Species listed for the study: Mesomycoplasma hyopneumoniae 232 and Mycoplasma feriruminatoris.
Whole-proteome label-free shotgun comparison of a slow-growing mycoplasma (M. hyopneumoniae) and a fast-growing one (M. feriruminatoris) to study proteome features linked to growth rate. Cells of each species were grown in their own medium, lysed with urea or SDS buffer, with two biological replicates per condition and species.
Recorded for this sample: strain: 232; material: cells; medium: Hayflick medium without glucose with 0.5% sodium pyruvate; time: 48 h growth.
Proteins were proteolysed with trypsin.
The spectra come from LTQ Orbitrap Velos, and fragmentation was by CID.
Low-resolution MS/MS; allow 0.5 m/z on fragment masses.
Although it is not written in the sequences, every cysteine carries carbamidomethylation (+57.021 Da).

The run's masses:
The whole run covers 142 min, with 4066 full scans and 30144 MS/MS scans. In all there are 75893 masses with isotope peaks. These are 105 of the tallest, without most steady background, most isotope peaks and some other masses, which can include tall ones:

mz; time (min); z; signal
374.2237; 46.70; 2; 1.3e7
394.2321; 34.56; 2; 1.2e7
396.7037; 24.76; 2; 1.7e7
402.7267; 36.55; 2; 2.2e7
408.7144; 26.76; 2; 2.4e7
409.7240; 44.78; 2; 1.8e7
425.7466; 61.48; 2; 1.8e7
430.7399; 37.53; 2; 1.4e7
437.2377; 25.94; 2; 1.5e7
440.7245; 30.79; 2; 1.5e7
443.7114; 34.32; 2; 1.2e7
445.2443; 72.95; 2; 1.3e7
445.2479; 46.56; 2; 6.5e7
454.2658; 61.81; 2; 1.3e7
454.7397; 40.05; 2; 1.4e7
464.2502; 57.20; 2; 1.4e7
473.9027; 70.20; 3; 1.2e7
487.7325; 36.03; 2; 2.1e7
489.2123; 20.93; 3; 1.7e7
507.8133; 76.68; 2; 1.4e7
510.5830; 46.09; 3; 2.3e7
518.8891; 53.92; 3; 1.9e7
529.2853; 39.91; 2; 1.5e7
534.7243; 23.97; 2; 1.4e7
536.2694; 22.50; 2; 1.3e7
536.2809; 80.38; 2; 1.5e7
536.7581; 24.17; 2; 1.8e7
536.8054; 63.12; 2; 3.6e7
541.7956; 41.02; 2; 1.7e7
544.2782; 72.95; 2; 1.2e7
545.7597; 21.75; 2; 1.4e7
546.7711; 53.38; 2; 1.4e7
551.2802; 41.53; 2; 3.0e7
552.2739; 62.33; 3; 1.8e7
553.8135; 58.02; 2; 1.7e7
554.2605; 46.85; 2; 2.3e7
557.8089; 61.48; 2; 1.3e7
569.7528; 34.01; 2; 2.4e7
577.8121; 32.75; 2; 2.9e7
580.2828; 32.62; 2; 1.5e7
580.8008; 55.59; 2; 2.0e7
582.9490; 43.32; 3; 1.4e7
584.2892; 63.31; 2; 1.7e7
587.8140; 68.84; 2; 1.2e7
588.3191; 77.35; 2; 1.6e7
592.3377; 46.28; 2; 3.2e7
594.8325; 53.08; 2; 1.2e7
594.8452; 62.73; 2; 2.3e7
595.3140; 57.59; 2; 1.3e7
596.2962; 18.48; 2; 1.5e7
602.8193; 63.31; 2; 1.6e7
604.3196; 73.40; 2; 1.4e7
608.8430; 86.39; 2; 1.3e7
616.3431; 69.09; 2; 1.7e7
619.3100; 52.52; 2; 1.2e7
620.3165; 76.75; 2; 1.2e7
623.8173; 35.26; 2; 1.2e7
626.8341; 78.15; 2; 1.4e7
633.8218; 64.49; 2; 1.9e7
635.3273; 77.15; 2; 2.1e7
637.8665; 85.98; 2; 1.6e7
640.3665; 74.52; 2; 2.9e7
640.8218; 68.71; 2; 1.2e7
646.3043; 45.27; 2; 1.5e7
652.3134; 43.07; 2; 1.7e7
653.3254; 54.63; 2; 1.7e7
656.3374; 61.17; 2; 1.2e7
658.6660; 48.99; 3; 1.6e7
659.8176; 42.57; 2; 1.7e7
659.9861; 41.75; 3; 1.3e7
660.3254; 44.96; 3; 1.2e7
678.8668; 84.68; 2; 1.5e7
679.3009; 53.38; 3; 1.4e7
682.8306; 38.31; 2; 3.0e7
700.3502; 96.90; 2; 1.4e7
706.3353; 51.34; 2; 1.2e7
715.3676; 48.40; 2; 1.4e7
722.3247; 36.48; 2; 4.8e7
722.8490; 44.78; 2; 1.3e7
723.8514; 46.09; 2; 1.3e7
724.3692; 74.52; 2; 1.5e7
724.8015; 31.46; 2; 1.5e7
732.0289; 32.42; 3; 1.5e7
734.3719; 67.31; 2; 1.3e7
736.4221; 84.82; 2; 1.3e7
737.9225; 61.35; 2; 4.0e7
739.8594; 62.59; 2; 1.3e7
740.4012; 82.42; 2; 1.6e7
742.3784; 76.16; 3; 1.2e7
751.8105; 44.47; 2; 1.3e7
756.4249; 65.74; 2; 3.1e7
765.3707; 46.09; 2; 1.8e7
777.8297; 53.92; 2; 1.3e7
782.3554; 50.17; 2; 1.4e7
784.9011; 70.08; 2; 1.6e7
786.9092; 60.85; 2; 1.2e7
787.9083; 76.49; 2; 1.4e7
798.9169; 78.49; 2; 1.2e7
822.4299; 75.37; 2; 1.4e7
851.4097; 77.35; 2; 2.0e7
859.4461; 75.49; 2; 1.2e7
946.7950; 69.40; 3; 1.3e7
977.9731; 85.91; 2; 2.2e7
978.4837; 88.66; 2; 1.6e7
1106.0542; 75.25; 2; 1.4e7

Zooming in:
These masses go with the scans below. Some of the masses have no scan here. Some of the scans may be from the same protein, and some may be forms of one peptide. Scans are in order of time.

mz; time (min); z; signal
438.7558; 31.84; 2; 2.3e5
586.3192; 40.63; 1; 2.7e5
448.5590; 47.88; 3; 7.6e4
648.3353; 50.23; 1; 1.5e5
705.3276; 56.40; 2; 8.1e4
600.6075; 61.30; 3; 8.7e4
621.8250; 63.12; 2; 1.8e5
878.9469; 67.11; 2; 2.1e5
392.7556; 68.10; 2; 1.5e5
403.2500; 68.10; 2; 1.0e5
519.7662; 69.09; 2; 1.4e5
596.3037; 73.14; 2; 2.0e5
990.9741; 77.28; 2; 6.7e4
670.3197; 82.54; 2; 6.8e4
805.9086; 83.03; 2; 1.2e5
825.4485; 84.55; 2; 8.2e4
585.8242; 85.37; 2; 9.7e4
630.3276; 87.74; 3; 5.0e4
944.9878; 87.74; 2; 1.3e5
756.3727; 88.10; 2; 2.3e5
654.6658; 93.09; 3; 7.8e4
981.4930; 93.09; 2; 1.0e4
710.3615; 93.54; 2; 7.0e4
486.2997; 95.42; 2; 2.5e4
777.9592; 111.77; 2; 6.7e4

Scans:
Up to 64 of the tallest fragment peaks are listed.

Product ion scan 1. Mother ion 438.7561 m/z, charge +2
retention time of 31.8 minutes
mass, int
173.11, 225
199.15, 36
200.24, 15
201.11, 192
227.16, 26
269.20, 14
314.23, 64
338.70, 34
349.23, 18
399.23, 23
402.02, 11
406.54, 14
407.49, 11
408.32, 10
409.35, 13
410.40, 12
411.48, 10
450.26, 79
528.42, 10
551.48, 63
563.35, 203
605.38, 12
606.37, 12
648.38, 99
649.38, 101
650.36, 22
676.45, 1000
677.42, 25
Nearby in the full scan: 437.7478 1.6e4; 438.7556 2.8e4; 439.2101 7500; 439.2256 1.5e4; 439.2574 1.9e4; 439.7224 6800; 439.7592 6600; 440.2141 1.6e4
Ranked matches: {"TVIITSDK": "secure"}
Peak identities:
m/z 173.11: a2
m/z 201.11: b2
m/z 314.23: b3
m/z 338.70: y6^2
m/z 349.23: y3
m/z 450.26: y4
m/z 528.42: b5
m/z 563.35: y5
m/z 676.45: y6
m/z 677.42: y6 isotope

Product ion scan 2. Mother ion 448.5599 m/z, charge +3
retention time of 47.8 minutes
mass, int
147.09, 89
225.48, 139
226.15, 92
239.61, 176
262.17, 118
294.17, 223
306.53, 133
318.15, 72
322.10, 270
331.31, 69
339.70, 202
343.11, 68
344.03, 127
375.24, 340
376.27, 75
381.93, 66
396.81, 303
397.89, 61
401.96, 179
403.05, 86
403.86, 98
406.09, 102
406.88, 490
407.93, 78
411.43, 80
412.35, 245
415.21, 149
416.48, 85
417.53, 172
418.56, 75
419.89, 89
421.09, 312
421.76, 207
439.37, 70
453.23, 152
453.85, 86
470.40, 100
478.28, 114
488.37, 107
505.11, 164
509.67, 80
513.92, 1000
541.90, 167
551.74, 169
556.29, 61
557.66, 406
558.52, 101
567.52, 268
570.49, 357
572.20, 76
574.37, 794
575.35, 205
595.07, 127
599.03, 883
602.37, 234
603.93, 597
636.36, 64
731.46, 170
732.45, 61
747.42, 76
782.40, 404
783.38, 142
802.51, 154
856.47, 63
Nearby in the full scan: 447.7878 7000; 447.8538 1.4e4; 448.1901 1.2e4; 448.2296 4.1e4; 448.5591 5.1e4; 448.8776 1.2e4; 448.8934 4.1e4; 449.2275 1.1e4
Ranked matches: {"M(ox)GLSHAENLLDK": "favoured", "M(ox)GISHAENLLDK": "outside chance"}
I/L variants: identical fragment masses.
Peak identities, assuming the first:
m/z 147.09: y1
m/z 262.17: y2
m/z 318.15: b3
m/z 343.11: y9^3
m/z 375.24: y3
m/z 376.27: y3 isotope
m/z 401.96: y7^2
m/z 419.89: b8-H2O^2
m/z 470.40: y8^2 or y4-H2O
m/z 488.37: y4
m/z 513.92: y9^2
m/z 541.90: b10^2
m/z 570.49: y10^2
m/z 599.03: y11^2
m/z 602.37: y5
m/z 731.46: y6
m/z 732.45: y6 isotope
m/z 802.51: y7
m/z 856.47: b8

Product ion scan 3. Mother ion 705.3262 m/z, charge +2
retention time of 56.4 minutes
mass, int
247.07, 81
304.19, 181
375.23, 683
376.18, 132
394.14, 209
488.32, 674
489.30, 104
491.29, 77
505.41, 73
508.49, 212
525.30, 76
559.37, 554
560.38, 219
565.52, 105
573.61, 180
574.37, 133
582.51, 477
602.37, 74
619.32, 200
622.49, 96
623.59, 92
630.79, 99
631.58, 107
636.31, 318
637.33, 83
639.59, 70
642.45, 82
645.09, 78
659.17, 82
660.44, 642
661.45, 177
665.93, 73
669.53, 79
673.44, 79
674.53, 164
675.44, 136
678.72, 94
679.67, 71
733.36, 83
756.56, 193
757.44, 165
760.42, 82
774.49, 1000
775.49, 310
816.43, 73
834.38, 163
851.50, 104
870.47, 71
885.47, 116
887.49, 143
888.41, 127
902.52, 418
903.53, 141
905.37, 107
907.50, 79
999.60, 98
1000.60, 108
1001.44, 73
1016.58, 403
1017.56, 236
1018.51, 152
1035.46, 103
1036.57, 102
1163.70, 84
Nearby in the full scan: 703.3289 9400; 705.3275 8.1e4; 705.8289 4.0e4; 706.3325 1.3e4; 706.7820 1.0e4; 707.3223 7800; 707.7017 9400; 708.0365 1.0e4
Ranked matches: {"MDFNQNTALAER": "secure"}
Peak identities:
m/z 247.07: b2
m/z 304.19: y2
m/z 375.23: y3
m/z 394.14: b3
m/z 488.32: y4
m/z 489.30: y4 isotope
m/z 491.29: b4-NH3
m/z 559.37: y5
m/z 560.38: y5 isotope
m/z 582.51: y10^2
m/z 619.32: b5-NH3
m/z 636.31: b5
m/z 637.33: b5 isotope
m/z 642.45: y6-H2O
m/z 660.44: y6
m/z 661.45: y6 isotope
m/z 733.36: b6-NH3
m/z 774.49: y7
m/z 775.49: y7 isotope
m/z 834.38: b7-NH3
m/z 851.50: b7
m/z 885.47: y8-NH3
m/z 902.52: y8
m/z 903.53: y8 isotope
m/z 905.37: b8-NH3
m/z 1016.58: y9
m/z 1017.56: y9 isotope
m/z 1035.46: b9
m/z 1163.70: y10

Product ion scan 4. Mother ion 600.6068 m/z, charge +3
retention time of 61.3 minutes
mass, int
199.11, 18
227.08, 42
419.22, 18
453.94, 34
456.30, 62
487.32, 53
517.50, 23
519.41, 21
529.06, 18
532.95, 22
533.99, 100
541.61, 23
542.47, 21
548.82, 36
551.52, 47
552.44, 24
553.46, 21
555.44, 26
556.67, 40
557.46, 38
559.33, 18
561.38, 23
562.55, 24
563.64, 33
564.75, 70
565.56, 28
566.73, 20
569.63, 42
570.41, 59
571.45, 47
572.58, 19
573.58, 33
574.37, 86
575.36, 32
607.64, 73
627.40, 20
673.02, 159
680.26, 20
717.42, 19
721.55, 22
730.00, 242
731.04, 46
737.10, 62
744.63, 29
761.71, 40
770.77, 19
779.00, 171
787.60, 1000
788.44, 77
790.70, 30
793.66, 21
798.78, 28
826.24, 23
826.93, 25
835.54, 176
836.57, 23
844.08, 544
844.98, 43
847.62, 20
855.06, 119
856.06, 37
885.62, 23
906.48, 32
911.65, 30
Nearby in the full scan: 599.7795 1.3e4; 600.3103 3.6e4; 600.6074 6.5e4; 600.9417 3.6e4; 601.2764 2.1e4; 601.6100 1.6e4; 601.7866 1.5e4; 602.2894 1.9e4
Ranked matches: no peptide assigned

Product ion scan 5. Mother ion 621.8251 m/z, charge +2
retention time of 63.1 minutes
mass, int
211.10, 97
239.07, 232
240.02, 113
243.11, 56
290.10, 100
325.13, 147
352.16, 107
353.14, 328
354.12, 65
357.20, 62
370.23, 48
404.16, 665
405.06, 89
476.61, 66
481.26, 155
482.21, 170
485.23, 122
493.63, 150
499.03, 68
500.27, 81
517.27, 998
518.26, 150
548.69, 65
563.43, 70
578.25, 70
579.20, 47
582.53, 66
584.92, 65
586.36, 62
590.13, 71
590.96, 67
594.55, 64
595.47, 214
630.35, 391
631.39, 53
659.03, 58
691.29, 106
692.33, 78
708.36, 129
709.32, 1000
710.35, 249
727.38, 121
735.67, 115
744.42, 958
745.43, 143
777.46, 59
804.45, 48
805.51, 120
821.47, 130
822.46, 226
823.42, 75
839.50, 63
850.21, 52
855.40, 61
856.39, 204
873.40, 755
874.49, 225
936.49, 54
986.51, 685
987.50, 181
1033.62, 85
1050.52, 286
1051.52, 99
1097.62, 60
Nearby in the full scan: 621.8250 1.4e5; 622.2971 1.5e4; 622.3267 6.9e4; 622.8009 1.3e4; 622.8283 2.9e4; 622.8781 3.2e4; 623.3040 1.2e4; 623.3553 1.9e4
Ranked matches: {"QQIENLLNDR": "secure"}
Peak identities:
m/z 239.07: b2-H2O
m/z 290.10: y2
m/z 352.16: b3-H2O
m/z 353.14: b3-NH3
m/z 354.12: b3-NH3 isotope
m/z 370.23: b3
m/z 404.16: y3
m/z 405.06: y3 isotope
m/z 481.26: b4-H2O
m/z 482.21: b4-NH3
m/z 500.27: y4-NH3
m/z 517.27: y4
m/z 518.26: y4 isotope
m/z 630.35: y5
m/z 631.39: y5 isotope
m/z 708.36: b6-H2O
m/z 709.32: b6-NH3
m/z 710.35: b6-NH3 isotope
m/z 727.38: y6-NH3
m/z 744.42: y6
m/z 745.43: y6 isotope
m/z 821.47: b7-H2O
m/z 822.46: b7-NH3
m/z 823.42: b7-NH3 isotope
m/z 839.50: b7
m/z 855.40: y7-H2O
m/z 856.39: y7-NH3
m/z 873.40: y7
m/z 874.49: y7 isotope
m/z 936.49: b8-NH3
m/z 986.51: y8
m/z 987.50: y8 isotope
m/z 1050.52: b9-H2O
m/z 1097.62: y9-NH3

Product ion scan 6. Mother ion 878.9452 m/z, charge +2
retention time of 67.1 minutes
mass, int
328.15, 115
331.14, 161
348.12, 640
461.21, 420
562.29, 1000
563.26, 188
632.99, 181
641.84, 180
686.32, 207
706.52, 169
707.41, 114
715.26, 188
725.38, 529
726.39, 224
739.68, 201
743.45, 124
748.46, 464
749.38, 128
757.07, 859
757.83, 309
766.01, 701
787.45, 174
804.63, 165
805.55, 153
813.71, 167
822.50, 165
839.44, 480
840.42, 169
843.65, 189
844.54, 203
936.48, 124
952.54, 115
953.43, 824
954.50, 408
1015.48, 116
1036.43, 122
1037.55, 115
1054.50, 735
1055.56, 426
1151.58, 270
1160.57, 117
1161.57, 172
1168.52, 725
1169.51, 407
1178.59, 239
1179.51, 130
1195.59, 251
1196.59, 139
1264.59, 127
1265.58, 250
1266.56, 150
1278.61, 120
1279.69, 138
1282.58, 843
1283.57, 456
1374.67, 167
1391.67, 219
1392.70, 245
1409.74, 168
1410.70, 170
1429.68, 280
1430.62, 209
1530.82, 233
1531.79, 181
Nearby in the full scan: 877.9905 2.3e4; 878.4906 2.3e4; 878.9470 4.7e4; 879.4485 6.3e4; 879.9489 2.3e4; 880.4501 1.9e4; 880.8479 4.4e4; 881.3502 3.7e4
Ranked matches: {"ILTFNNTNNYTINSK": "secure"}
Peak identities:
m/z 328.15: b3
m/z 331.14: y3-NH3
m/z 348.12: y3
m/z 461.21: y4
m/z 562.29: y5
m/z 563.26: y5 isotope
m/z 641.84: y11^2
m/z 686.32: b6-NH3
m/z 715.26: y12^2
m/z 725.38: y6
m/z 726.39: y6 isotope
m/z 766.01: y13^2
m/z 787.45: b7-NH3
m/z 822.50: y14^2
m/z 839.44: y7
m/z 840.42: y7 isotope
m/z 953.43: y8
m/z 954.50: y8 isotope
m/z 1015.48: b9-NH3
m/z 1054.50: y9
m/z 1055.56: y9 isotope
m/z 1168.52: y10
m/z 1169.51: y10 isotope
m/z 1178.59: b10-NH3
m/z 1179.51: b10-NH3 isotope
m/z 1195.59: b10
m/z 1196.59: b10 isotope
m/z 1264.59: y11-H2O
m/z 1265.58: y11-NH3
m/z 1266.56: y11-NH3 isotope
m/z 1278.61: b11-H2O
m/z 1282.58: y11
m/z 1283.57: y11 isotope
m/z 1391.67: b12-H2O
m/z 1392.70: b12-NH3
m/z 1409.74: b12
m/z 1410.70: b12 isotope
m/z 1429.68: y12
m/z 1430.62: y12 isotope
m/z 1530.82: y13
m/z 1531.79: y13 isotope

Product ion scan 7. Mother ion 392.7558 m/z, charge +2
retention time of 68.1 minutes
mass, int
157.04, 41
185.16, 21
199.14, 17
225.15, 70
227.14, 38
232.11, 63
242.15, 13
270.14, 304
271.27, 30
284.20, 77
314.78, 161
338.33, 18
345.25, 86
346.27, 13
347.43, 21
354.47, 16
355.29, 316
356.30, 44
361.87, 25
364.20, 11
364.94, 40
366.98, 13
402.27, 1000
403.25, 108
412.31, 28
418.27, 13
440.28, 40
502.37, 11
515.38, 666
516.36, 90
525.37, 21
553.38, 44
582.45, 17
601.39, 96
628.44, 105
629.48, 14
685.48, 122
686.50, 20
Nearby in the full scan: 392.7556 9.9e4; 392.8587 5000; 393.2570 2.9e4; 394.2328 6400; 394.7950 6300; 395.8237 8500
Ranked matches: {"VGILGLGR": "secure"}
Peak identities:
m/z 232.11: y2
m/z 270.14: b3
m/z 314.78: y6^2
m/z 345.25: y3
m/z 355.29: a4
m/z 402.27: y4
m/z 403.25: y4 isotope
m/z 412.31: a5
m/z 440.28: b5
m/z 515.38: y5
m/z 516.36: y5 isotope
m/z 525.37: a6
m/z 553.38: b6
m/z 628.44: y6
m/z 629.48: y6 isotope
m/z 685.48: y7
m/z 686.50: y7 isotope

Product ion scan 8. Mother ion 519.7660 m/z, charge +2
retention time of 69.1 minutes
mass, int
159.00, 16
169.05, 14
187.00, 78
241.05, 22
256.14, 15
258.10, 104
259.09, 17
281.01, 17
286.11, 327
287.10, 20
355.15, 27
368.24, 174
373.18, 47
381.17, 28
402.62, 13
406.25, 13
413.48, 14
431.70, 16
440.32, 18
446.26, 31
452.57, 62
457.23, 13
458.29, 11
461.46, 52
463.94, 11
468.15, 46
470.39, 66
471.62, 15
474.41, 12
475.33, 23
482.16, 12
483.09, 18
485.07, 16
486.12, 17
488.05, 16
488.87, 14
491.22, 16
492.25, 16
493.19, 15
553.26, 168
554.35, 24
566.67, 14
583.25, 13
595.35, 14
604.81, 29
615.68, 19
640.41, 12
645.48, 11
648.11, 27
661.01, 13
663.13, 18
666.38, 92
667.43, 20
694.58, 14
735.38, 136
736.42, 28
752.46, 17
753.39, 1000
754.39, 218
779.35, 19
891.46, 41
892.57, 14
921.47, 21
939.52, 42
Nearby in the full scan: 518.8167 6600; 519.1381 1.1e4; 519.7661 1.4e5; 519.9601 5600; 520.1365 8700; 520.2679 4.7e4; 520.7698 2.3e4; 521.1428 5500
Ranked matches: {"VWSLGDAYK": "probable"}
Peak identities:
m/z 258.10: a2
m/z 286.11: b2
m/z 355.15: b3-H2O
m/z 368.24: y7-H2O^2
m/z 373.18: b3
m/z 381.17: y3
m/z 468.15: b4-H2O
m/z 470.39: y8^2
m/z 553.26: y5
m/z 554.35: y5 isotope
m/z 666.38: y6
m/z 667.43: y6 isotope
m/z 735.38: y7-H2O
m/z 753.39: y7
m/z 754.39: y7 isotope
m/z 921.47: y8-H2O
m/z 939.52: y8

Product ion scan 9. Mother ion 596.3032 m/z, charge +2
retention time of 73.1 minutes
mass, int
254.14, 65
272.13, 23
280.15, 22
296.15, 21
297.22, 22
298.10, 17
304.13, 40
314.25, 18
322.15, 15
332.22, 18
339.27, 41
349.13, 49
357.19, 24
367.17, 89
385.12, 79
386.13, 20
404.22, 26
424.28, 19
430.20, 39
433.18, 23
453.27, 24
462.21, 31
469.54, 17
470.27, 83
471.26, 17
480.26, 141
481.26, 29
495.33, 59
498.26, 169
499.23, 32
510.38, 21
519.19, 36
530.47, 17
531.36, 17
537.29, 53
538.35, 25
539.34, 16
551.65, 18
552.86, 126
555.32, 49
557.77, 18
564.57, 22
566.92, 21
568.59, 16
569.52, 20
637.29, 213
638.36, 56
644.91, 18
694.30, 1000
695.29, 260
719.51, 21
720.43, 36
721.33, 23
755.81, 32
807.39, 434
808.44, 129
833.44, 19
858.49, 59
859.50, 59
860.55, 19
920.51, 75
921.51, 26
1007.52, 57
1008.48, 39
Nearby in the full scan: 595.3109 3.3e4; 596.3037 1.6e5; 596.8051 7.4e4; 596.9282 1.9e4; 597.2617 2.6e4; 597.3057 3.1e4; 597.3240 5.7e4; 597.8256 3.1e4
Ranked matches: {"SPSLLGGFEER": "secure"}
Peak identities:
m/z 254.14: b3-H2O
m/z 272.13: b3
m/z 304.13: y2
m/z 357.19: a4
m/z 367.17: b4-H2O
m/z 385.12: b4
m/z 386.13: b4 isotope
m/z 404.22: y7^2
m/z 433.18: y3
m/z 470.27: a5
m/z 480.26: b5-H2O
m/z 481.26: b5-H2O isotope
m/z 498.26: b5
m/z 499.23: b5 isotope
m/z 537.29: b6-H2O
m/z 538.35: b6-H2O isotope
m/z 552.86: y10^2
m/z 555.32: b6
m/z 637.29: y5
m/z 638.36: y5 isotope
m/z 694.30: y6
m/z 695.29: y6 isotope
m/z 807.39: y7
m/z 808.44: y7 isotope
m/z 920.51: y8
m/z 921.51: y8 isotope
m/z 1007.52: y9
m/z 1008.48: y9 isotope

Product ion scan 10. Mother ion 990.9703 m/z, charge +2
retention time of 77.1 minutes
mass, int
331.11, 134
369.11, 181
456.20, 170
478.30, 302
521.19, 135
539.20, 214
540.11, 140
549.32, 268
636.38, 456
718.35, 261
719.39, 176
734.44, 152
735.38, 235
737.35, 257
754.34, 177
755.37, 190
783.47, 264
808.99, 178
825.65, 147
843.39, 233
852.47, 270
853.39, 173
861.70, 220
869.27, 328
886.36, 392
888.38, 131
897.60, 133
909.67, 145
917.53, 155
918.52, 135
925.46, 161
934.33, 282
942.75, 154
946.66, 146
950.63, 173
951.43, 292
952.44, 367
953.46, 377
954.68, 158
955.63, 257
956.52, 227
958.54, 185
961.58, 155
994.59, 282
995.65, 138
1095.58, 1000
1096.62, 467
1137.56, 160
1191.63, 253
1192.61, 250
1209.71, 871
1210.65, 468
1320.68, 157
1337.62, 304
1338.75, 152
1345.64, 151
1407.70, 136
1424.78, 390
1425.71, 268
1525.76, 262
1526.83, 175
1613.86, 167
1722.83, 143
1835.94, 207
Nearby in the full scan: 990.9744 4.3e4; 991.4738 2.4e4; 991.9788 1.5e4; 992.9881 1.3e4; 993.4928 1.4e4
Ranked matches: unassigned

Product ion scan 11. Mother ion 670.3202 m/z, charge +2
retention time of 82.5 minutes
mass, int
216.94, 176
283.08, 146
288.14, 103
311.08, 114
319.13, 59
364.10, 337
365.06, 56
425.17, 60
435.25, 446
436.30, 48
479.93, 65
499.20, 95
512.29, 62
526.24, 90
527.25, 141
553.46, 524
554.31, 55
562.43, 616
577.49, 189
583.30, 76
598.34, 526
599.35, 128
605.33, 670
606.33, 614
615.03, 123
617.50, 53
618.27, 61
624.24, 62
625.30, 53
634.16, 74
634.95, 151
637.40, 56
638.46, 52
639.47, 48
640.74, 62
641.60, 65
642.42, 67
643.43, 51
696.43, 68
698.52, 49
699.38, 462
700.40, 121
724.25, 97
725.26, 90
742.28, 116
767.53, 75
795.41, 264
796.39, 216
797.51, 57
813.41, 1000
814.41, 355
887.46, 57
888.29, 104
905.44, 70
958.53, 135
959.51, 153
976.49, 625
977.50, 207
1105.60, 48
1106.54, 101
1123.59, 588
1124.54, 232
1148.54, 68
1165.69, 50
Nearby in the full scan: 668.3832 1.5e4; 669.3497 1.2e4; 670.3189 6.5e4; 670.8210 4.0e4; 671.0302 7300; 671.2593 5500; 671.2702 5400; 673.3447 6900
Ranked matches: {"SEFYNTYFLR": "secure"}
Peak identities:
m/z 216.94: b2
m/z 288.14: y2
m/z 364.10: b3
m/z 365.06: b3 isotope
m/z 435.25: y3
m/z 436.30: y3 isotope
m/z 499.20: a4
m/z 527.25: b4
m/z 553.46: y8-H2O^2
m/z 562.43: y8^2
m/z 598.34: y4
m/z 599.35: y4 isotope
m/z 624.24: b5-NH3
m/z 699.38: y5
m/z 700.40: y5 isotope
m/z 724.25: b6-H2O
m/z 742.28: b6
m/z 795.41: y6-H2O
m/z 813.41: y6
m/z 814.41: y6 isotope
m/z 887.46: b7-H2O
m/z 888.29: b7-NH3
m/z 905.44: b7
m/z 958.53: y7-H2O
m/z 959.51: y7-NH3
m/z 976.49: y7
m/z 977.50: y7 isotope
m/z 1105.60: y8-H2O
m/z 1106.54: y8-NH3
m/z 1123.59: y8
m/z 1124.54: y8 isotope
m/z 1148.54: b9-NH3

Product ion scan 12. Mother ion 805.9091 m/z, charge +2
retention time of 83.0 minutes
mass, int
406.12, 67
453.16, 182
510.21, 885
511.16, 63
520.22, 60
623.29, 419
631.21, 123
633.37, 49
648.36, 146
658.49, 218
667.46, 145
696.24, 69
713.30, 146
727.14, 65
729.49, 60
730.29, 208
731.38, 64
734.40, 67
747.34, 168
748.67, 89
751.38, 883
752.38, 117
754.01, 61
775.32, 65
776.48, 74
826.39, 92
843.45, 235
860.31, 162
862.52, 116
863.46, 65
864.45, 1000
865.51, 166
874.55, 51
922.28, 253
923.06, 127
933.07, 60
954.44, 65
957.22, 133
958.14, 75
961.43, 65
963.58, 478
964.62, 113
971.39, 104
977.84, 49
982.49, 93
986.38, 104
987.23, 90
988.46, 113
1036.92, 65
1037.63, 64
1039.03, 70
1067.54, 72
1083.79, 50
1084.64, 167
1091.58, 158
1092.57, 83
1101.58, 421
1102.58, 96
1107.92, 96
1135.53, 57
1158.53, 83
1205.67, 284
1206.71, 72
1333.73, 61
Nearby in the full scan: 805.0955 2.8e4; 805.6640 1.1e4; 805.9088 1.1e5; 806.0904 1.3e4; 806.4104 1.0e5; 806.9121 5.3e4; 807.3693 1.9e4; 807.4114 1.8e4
Ranked matches: {"NYQNQVIQIGFMR": "secure"}
Peak identities:
m/z 406.12: b3
m/z 453.16: y3
m/z 510.21: y4
m/z 511.16: y4 isotope
m/z 520.22: b4
m/z 623.29: y5
m/z 631.21: b5-NH3
m/z 648.36: b5
m/z 667.46: y11^2
m/z 730.29: b6-NH3
m/z 731.38: b6-NH3 isotope
m/z 734.40: y6-NH3
m/z 747.34: b6
m/z 751.38: y6
m/z 752.38: y6 isotope
m/z 843.45: b7-NH3
m/z 860.31: b7
m/z 864.45: y7
m/z 865.51: y7 isotope
m/z 963.58: y8
m/z 964.62: y8 isotope
m/z 971.39: b8-NH3
m/z 988.46: b8
m/z 1091.58: y9
m/z 1092.57: y9 isotope
m/z 1101.58: b9
m/z 1102.58: b9 isotope
m/z 1158.53: b10
m/z 1205.67: y10
m/z 1206.71: y10 isotope
m/z 1333.73: y11

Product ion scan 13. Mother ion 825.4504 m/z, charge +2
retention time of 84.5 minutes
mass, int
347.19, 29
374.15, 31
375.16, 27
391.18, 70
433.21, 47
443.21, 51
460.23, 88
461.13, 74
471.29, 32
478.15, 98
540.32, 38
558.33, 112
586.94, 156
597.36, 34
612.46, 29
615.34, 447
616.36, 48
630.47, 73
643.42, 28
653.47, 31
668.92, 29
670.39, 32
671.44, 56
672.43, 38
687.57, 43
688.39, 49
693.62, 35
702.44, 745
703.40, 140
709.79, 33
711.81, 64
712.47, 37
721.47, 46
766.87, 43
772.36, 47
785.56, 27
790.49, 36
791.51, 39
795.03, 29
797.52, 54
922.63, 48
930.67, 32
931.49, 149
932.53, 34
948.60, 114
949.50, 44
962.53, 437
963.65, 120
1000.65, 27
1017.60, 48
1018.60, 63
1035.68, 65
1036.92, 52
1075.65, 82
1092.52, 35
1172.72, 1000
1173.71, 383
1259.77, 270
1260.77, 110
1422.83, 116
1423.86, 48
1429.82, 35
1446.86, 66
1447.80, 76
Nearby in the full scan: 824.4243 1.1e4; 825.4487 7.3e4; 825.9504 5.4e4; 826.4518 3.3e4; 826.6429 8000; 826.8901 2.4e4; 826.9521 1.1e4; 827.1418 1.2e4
Ranked matches: {"LNYSPIFISGPSGIGK": "secure"}
Peak identities:
m/z 391.18: b3
m/z 443.21: y5-H2O
m/z 460.23: b4-H2O
m/z 478.15: b4
m/z 540.32: y6-H2O
m/z 558.33: y6 or b5-NH3
m/z 586.94: y12^2
m/z 597.36: y7-H2O
m/z 615.34: y7
m/z 616.36: y7 isotope
m/z 630.47: y13^2
m/z 670.39: b6-H2O
m/z 671.44: b6-NH3
m/z 688.39: b6
m/z 702.44: y8
m/z 703.40: y8 isotope
m/z 797.52: y9-H2O
m/z 930.67: b8-H2O
m/z 931.49: b8-NH3
m/z 932.53: b8-NH3 isotope
m/z 948.60: b8
m/z 949.50: b8 isotope
m/z 962.53: y10
m/z 963.65: y10 isotope
m/z 1017.60: b9-H2O
m/z 1018.60: b9-NH3
m/z 1035.68: b9
m/z 1075.65: y11
m/z 1092.52: b10
m/z 1172.72: y12
m/z 1173.71: y12 isotope
m/z 1259.77: y13
m/z 1260.77: y13 isotope
m/z 1422.83: y14
m/z 1423.86: y14 isotope
m/z 1429.82: b14-NH3
m/z 1446.86: b14

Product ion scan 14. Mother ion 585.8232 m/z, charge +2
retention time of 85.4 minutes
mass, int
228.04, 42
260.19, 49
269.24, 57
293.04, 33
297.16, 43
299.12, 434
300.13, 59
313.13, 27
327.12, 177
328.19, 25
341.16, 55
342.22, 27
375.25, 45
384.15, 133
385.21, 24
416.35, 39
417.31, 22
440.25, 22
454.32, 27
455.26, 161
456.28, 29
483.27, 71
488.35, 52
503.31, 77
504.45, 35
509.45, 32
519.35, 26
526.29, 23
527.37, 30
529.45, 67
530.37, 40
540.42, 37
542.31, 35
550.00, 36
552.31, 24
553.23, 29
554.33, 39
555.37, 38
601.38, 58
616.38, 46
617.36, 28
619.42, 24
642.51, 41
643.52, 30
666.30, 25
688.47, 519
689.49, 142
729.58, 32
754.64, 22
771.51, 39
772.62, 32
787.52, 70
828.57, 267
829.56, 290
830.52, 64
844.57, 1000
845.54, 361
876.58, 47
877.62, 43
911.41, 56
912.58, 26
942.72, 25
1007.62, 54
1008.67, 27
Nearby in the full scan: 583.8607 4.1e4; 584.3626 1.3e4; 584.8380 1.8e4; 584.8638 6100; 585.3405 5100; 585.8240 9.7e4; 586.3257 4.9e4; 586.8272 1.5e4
Ranked matches: {"YYGVSILDIK": "secure"}
Peak identities:
m/z 260.19: y2
m/z 299.12: a2
m/z 327.12: b2
m/z 375.25: y3
m/z 384.15: b3
m/z 385.21: b3 isotope
m/z 455.26: a4
m/z 483.27: b4
m/z 488.35: y4
m/z 542.31: a5
m/z 552.31: b5-H2O
m/z 601.38: y5
m/z 688.47: y6
m/z 689.49: y6 isotope
m/z 787.52: y7
m/z 844.57: y8
m/z 845.54: y8 isotope
m/z 911.41: b8
m/z 912.58: b8 isotope
m/z 1007.62: y9
m/z 1008.67: y9 isotope

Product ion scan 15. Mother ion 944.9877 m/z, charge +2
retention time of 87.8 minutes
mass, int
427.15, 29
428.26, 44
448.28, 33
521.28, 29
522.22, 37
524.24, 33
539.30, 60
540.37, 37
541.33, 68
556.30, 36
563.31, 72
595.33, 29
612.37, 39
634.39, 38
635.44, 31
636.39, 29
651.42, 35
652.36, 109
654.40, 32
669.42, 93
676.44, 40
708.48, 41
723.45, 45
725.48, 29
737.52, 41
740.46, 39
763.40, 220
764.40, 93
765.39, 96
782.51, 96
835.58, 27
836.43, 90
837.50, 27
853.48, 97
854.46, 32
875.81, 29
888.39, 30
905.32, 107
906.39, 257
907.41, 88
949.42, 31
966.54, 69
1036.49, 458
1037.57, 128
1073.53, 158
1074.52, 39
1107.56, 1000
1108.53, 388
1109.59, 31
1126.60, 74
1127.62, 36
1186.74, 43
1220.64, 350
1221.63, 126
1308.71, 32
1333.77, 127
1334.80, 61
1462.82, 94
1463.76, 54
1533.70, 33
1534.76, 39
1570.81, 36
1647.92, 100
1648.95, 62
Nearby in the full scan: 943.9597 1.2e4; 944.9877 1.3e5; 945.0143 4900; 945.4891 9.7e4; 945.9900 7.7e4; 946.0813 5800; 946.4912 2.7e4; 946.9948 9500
Ranked matches: {"IQNAELIALCSLDETAK": "secure"}
Peak identities:
m/z 427.15: b4
m/z 448.28: y4
m/z 539.30: b5-NH3
m/z 556.30: b5
m/z 563.31: y5
m/z 651.42: b6-H2O
m/z 652.36: b6-NH3
m/z 669.42: b6
m/z 676.44: y6
m/z 763.40: y7
m/z 765.39: b7-NH3
m/z 782.51: b7
m/z 835.58: b8-H2O
m/z 836.43: b8-NH3
m/z 837.50: b8-NH3 isotope
m/z 853.48: b8
m/z 854.46: b8 isotope
m/z 888.39: y16^2
m/z 905.32: y8-H2O
m/z 906.39: y8-NH3
m/z 907.41: y8-NH3 isotope
m/z 966.54: b9
m/z 1036.49: y9
m/z 1037.57: y9 isotope
m/z 1107.56: y10
m/z 1108.53: y10 isotope
m/z 1126.60: b10
m/z 1127.62: b10 isotope
m/z 1220.64: y11
m/z 1221.63: y11 isotope
m/z 1308.71: b12-H2O
m/z 1333.77: y12
m/z 1334.80: y12 isotope
m/z 1462.82: y13
m/z 1463.76: y13 isotope
m/z 1570.81: b14
m/z 1647.92: y15
m/z 1648.95: y15 isotope

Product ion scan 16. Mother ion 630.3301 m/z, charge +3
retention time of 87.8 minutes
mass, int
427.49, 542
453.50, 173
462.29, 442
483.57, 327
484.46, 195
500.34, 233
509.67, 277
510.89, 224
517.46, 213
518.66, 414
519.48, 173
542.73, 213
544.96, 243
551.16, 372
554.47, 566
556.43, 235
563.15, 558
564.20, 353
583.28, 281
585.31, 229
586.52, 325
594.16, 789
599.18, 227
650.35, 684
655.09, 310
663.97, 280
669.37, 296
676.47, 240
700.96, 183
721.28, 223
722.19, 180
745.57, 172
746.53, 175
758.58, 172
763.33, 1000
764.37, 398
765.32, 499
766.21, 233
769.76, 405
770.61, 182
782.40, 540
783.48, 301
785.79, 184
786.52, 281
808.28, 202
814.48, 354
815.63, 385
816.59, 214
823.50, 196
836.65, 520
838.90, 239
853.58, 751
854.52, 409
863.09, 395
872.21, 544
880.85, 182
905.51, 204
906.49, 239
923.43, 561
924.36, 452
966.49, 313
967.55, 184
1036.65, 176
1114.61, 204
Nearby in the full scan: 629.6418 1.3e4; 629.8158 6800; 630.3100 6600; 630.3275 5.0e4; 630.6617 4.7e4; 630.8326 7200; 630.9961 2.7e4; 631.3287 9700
Same neutral mass as scan 15, at another charge and at about the same time. Shared peaks include that scan's b6, b7, b8, b9, y5, y6, y7 and y9.
Ranked matches: {"IQNAELIALCSLDETAK": "secure"}
Peak identities:
m/z 427.49: b8^2
m/z 462.29: y8^2
m/z 483.57: b9^2
m/z 518.66: y9^2
m/z 554.47: y10^2
m/z 556.43: b5
m/z 563.15: y5
m/z 655.09: b12-H2O^2
m/z 663.97: b12^2
m/z 669.37: b6
m/z 676.47: y6
m/z 721.28: b13^2
m/z 763.33: y7
m/z 764.37: y7 isotope
m/z 782.40: b7
m/z 783.48: b7 isotope
m/z 785.79: b14^2
m/z 836.65: b15^2
m/z 853.58: b8
m/z 854.52: b8 isotope
m/z 863.09: b16-H2O^2
m/z 872.21: b16^2
m/z 923.43: y8
m/z 966.49: b9
m/z 967.55: b9 isotope
m/z 1036.65: y9

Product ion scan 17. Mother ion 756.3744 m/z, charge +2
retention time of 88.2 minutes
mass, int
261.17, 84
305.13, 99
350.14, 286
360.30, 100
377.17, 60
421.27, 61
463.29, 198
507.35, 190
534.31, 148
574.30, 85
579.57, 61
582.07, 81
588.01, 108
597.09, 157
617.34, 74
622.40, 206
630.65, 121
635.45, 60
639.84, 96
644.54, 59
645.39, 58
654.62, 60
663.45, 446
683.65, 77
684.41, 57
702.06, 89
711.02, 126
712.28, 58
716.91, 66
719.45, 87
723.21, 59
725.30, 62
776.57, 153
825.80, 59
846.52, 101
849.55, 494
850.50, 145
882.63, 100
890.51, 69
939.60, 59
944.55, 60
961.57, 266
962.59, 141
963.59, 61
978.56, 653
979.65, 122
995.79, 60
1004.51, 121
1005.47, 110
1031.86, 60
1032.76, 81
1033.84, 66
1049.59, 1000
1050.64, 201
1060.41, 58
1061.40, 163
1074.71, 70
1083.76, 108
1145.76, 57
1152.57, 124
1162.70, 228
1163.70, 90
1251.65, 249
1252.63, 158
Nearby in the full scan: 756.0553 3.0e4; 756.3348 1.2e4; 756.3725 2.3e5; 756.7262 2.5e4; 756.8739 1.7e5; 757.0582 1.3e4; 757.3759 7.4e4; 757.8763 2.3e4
Ranked matches: {"DAYIAELNDFVNK": "secure"}
Peak identities:
m/z 261.17: y2
m/z 350.14: b3
m/z 360.30: y3
m/z 463.29: b4
m/z 507.35: y4
m/z 534.31: b5
m/z 582.07: y10^2
m/z 622.40: y5
m/z 635.45: a6
m/z 663.45: b6 or y11^2
m/z 776.57: b7
m/z 849.55: y7
m/z 850.50: y7 isotope
m/z 890.51: b8
m/z 961.57: y8-NH3
m/z 962.59: y8-NH3 isotope
m/z 978.56: y8
m/z 979.65: y8 isotope
m/z 1049.59: y9
m/z 1050.64: y9 isotope
m/z 1145.76: y10-NH3
m/z 1152.57: b10
m/z 1162.70: y10
m/z 1163.70: y10 isotope
m/z 1251.65: b11
m/z 1252.63: b11 isotope

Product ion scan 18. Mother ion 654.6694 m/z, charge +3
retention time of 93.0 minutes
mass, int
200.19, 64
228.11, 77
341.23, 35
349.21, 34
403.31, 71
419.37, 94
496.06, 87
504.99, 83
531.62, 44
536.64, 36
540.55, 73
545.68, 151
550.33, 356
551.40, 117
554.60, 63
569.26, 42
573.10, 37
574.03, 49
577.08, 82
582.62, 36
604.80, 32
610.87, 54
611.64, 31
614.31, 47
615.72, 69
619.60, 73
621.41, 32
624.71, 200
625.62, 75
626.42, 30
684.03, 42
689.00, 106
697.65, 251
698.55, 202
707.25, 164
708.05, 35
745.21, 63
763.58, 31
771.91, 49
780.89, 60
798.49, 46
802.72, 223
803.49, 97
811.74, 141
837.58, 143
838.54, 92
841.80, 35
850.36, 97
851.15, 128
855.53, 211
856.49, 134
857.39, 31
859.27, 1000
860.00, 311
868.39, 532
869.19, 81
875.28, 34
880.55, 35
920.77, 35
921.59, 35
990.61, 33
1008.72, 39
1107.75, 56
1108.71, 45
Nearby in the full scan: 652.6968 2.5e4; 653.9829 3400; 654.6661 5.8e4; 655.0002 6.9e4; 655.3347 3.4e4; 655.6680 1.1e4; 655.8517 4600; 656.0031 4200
Ranked matches: {"NILDLTHNSVGTFFNNR": "probable"}
Peak identities:
m/z 200.19: a2
m/z 228.11: b2
m/z 341.23: b3
m/z 403.31: y3
m/z 496.06: b9-H2O^2
m/z 504.99: b9^2
m/z 550.33: y4
m/z 554.60: b10^2
m/z 624.71: b12-H2O^2
m/z 697.65: y12^2 or y5
m/z 707.25: b13^2
m/z 798.49: y6
m/z 802.72: y14-H2O^2
m/z 811.74: y14^2
m/z 837.58: b15^2 or y7-H2O
m/z 855.53: y7
m/z 856.49: y7 isotope
m/z 859.27: y15-H2O^2
m/z 868.39: y15^2
m/z 990.61: b9-H2O
m/z 1008.72: b9
m/z 1107.75: b10
m/z 1108.71: b10 isotope

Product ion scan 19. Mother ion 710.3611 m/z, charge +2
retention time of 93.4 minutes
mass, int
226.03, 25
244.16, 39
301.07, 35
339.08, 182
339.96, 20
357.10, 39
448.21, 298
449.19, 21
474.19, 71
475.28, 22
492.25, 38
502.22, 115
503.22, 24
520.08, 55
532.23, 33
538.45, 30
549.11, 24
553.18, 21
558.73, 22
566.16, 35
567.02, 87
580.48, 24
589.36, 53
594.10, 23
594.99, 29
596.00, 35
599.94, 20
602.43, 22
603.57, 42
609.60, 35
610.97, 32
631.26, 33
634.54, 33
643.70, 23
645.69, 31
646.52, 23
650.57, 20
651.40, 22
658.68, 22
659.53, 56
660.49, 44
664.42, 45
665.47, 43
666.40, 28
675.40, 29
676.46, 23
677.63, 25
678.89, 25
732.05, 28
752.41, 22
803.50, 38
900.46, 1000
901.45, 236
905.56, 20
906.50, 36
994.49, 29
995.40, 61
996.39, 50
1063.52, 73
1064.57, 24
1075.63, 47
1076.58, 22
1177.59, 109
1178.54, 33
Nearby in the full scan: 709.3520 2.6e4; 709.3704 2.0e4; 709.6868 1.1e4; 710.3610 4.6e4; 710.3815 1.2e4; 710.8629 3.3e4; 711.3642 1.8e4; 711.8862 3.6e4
Ranked matches: {"EINYPDWLEIK": "secure"}
Peak identities:
m/z 339.08: b3-H2O
m/z 357.10: b3
m/z 492.25: a4
m/z 502.22: b4-H2O or y4
m/z 532.23: y8^2
m/z 803.50: y6
m/z 900.46: y7
m/z 901.45: y7 isotope
m/z 1063.52: y8
m/z 1064.57: y8 isotope
m/z 1177.59: y9
m/z 1178.54: y9 isotope

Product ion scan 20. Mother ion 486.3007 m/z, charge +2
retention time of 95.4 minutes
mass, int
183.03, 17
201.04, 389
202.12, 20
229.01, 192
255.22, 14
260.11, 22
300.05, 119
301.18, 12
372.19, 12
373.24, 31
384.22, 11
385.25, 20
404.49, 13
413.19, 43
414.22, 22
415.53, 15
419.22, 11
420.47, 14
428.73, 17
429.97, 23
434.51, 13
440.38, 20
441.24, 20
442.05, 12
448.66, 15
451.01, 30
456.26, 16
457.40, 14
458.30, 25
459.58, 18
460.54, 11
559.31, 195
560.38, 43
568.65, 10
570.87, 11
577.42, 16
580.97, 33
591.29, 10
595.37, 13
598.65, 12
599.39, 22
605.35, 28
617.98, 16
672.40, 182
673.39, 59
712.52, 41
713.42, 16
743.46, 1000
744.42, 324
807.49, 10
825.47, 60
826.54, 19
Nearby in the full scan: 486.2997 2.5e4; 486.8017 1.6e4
Ranked matches: {"DIAIWLIK": "secure"}
Peak identities:
m/z 201.04: a2
m/z 229.01: b2
m/z 260.11: y2
m/z 300.05: b3
m/z 373.24: y3
m/z 385.25: a4
m/z 413.19: b4
m/z 559.31: y4
m/z 560.38: y4 isotope
m/z 599.39: b5
m/z 672.40: y5
m/z 673.39: y5 isotope
m/z 712.52: b6
m/z 713.42: b6 isotope
m/z 743.46: y6
m/z 744.42: y6 isotope
m/z 825.47: b7
m/z 826.54: b7 isotope

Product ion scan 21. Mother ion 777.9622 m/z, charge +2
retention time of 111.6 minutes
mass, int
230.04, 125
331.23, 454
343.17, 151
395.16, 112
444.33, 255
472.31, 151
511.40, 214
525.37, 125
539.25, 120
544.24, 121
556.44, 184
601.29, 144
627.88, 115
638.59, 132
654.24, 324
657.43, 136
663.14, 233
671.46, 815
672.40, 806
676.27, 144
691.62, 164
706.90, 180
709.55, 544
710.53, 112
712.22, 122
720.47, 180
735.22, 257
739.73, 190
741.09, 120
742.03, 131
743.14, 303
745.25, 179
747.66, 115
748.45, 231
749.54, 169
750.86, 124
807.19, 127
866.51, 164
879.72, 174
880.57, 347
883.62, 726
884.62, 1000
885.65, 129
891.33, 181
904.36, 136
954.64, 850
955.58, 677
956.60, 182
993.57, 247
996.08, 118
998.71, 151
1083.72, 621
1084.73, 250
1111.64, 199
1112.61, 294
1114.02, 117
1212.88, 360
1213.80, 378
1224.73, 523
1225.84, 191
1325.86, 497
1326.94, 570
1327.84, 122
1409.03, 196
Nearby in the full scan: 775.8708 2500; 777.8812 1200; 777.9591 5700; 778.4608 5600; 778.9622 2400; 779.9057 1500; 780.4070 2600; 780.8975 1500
Ranked matches: {"TQLEEALVNIIALK": "secure"}
Peak identities:
m/z 230.04: b2
m/z 331.23: y3
m/z 343.17: b3
m/z 444.33: y4
m/z 472.31: b4
m/z 601.29: b5
m/z 671.46: y6
m/z 866.51: b8-H2O
m/z 883.62: y8
m/z 884.62: b8
m/z 885.65: b8 isotope
m/z 954.64: y9
m/z 1083.72: y10
m/z 1084.73: y10 isotope
m/z 1111.64: b10
m/z 1212.88: y11
m/z 1224.73: b11
m/z 1225.84: b11 isotope
m/z 1325.86: y12

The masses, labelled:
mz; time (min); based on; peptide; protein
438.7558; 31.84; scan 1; TVIITSDK; dnaA
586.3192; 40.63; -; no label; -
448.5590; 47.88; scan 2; M(ox)GLSHAENLLDK (I or L uncertain); mhp144
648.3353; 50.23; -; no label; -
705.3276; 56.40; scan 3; MDFNQNTALAER; Uncharacterized protein (A0ABD4SXD7)
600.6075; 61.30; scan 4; no label; -
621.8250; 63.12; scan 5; QQIENLLNDR; dnaA
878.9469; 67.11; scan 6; ILTFNNTNNYTINSK; dnaA
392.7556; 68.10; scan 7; VGILGLGR; mhp144
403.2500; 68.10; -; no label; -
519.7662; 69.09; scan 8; VWSLGDAYK; mhp144
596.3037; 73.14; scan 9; SPSLLGGFEER; dnaA
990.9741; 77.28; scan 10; no label; -
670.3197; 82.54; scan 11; SEFYNTYFLR; Uncharacterized protein (A0ABD4SXD7)
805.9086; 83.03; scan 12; NYQNQVIQIGFMR; mhp144
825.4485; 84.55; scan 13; LNYSPIFISGPSGIGK; dnaA
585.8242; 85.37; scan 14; YYGVSILDIK; dnaA
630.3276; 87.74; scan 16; IQNAELIALCSLDETAK; mhp144
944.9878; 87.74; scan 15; IQNAELIALCSLDETAK; mhp144
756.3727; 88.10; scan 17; DAYIAELNDFVNK; mhp144
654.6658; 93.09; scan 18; NILDLTHNSVGTFFNNR; dnaA
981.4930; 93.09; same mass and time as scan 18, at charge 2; NILDLTHNSVGTFFNNR; dnaA
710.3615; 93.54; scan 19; EINYPDWLEIK; mhp144
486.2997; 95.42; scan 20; DIAIWLIK; dnaA
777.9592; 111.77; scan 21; TQLEEALVNIIALK; mhp144

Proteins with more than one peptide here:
- Scans 1, 5, 6, 9, 13, 14, 18 and 20: 8 peptides of Chromosomal replication initiator protein DnaA (dnaA, Q602E9, Mesomycoplasma hyopneumoniae). These scans cover residues 17-26, 79-93, 143-158, 244-262, 375-384 and 397-421 of its 463 residues.
- Scans 2, 7, 8, 12, 15, 16, 17, 19 and 21: 8 peptides of Dehydrogenase (mhp144, Q601Q7, Mesomycoplasma hyopneumoniae). These scans cover residues 8-44, 116-128, 199-207, 290-302, 311-324 and 337-347 of its 347 residues.
- Scans 3 and 11: 2 peptides of Uncharacterized protein (FEF30_02900, A0ABD4SXD7, Mesomycoplasma hyopneumoniae). These scans cover residues 1-12 and 23-32 of its 120 residues.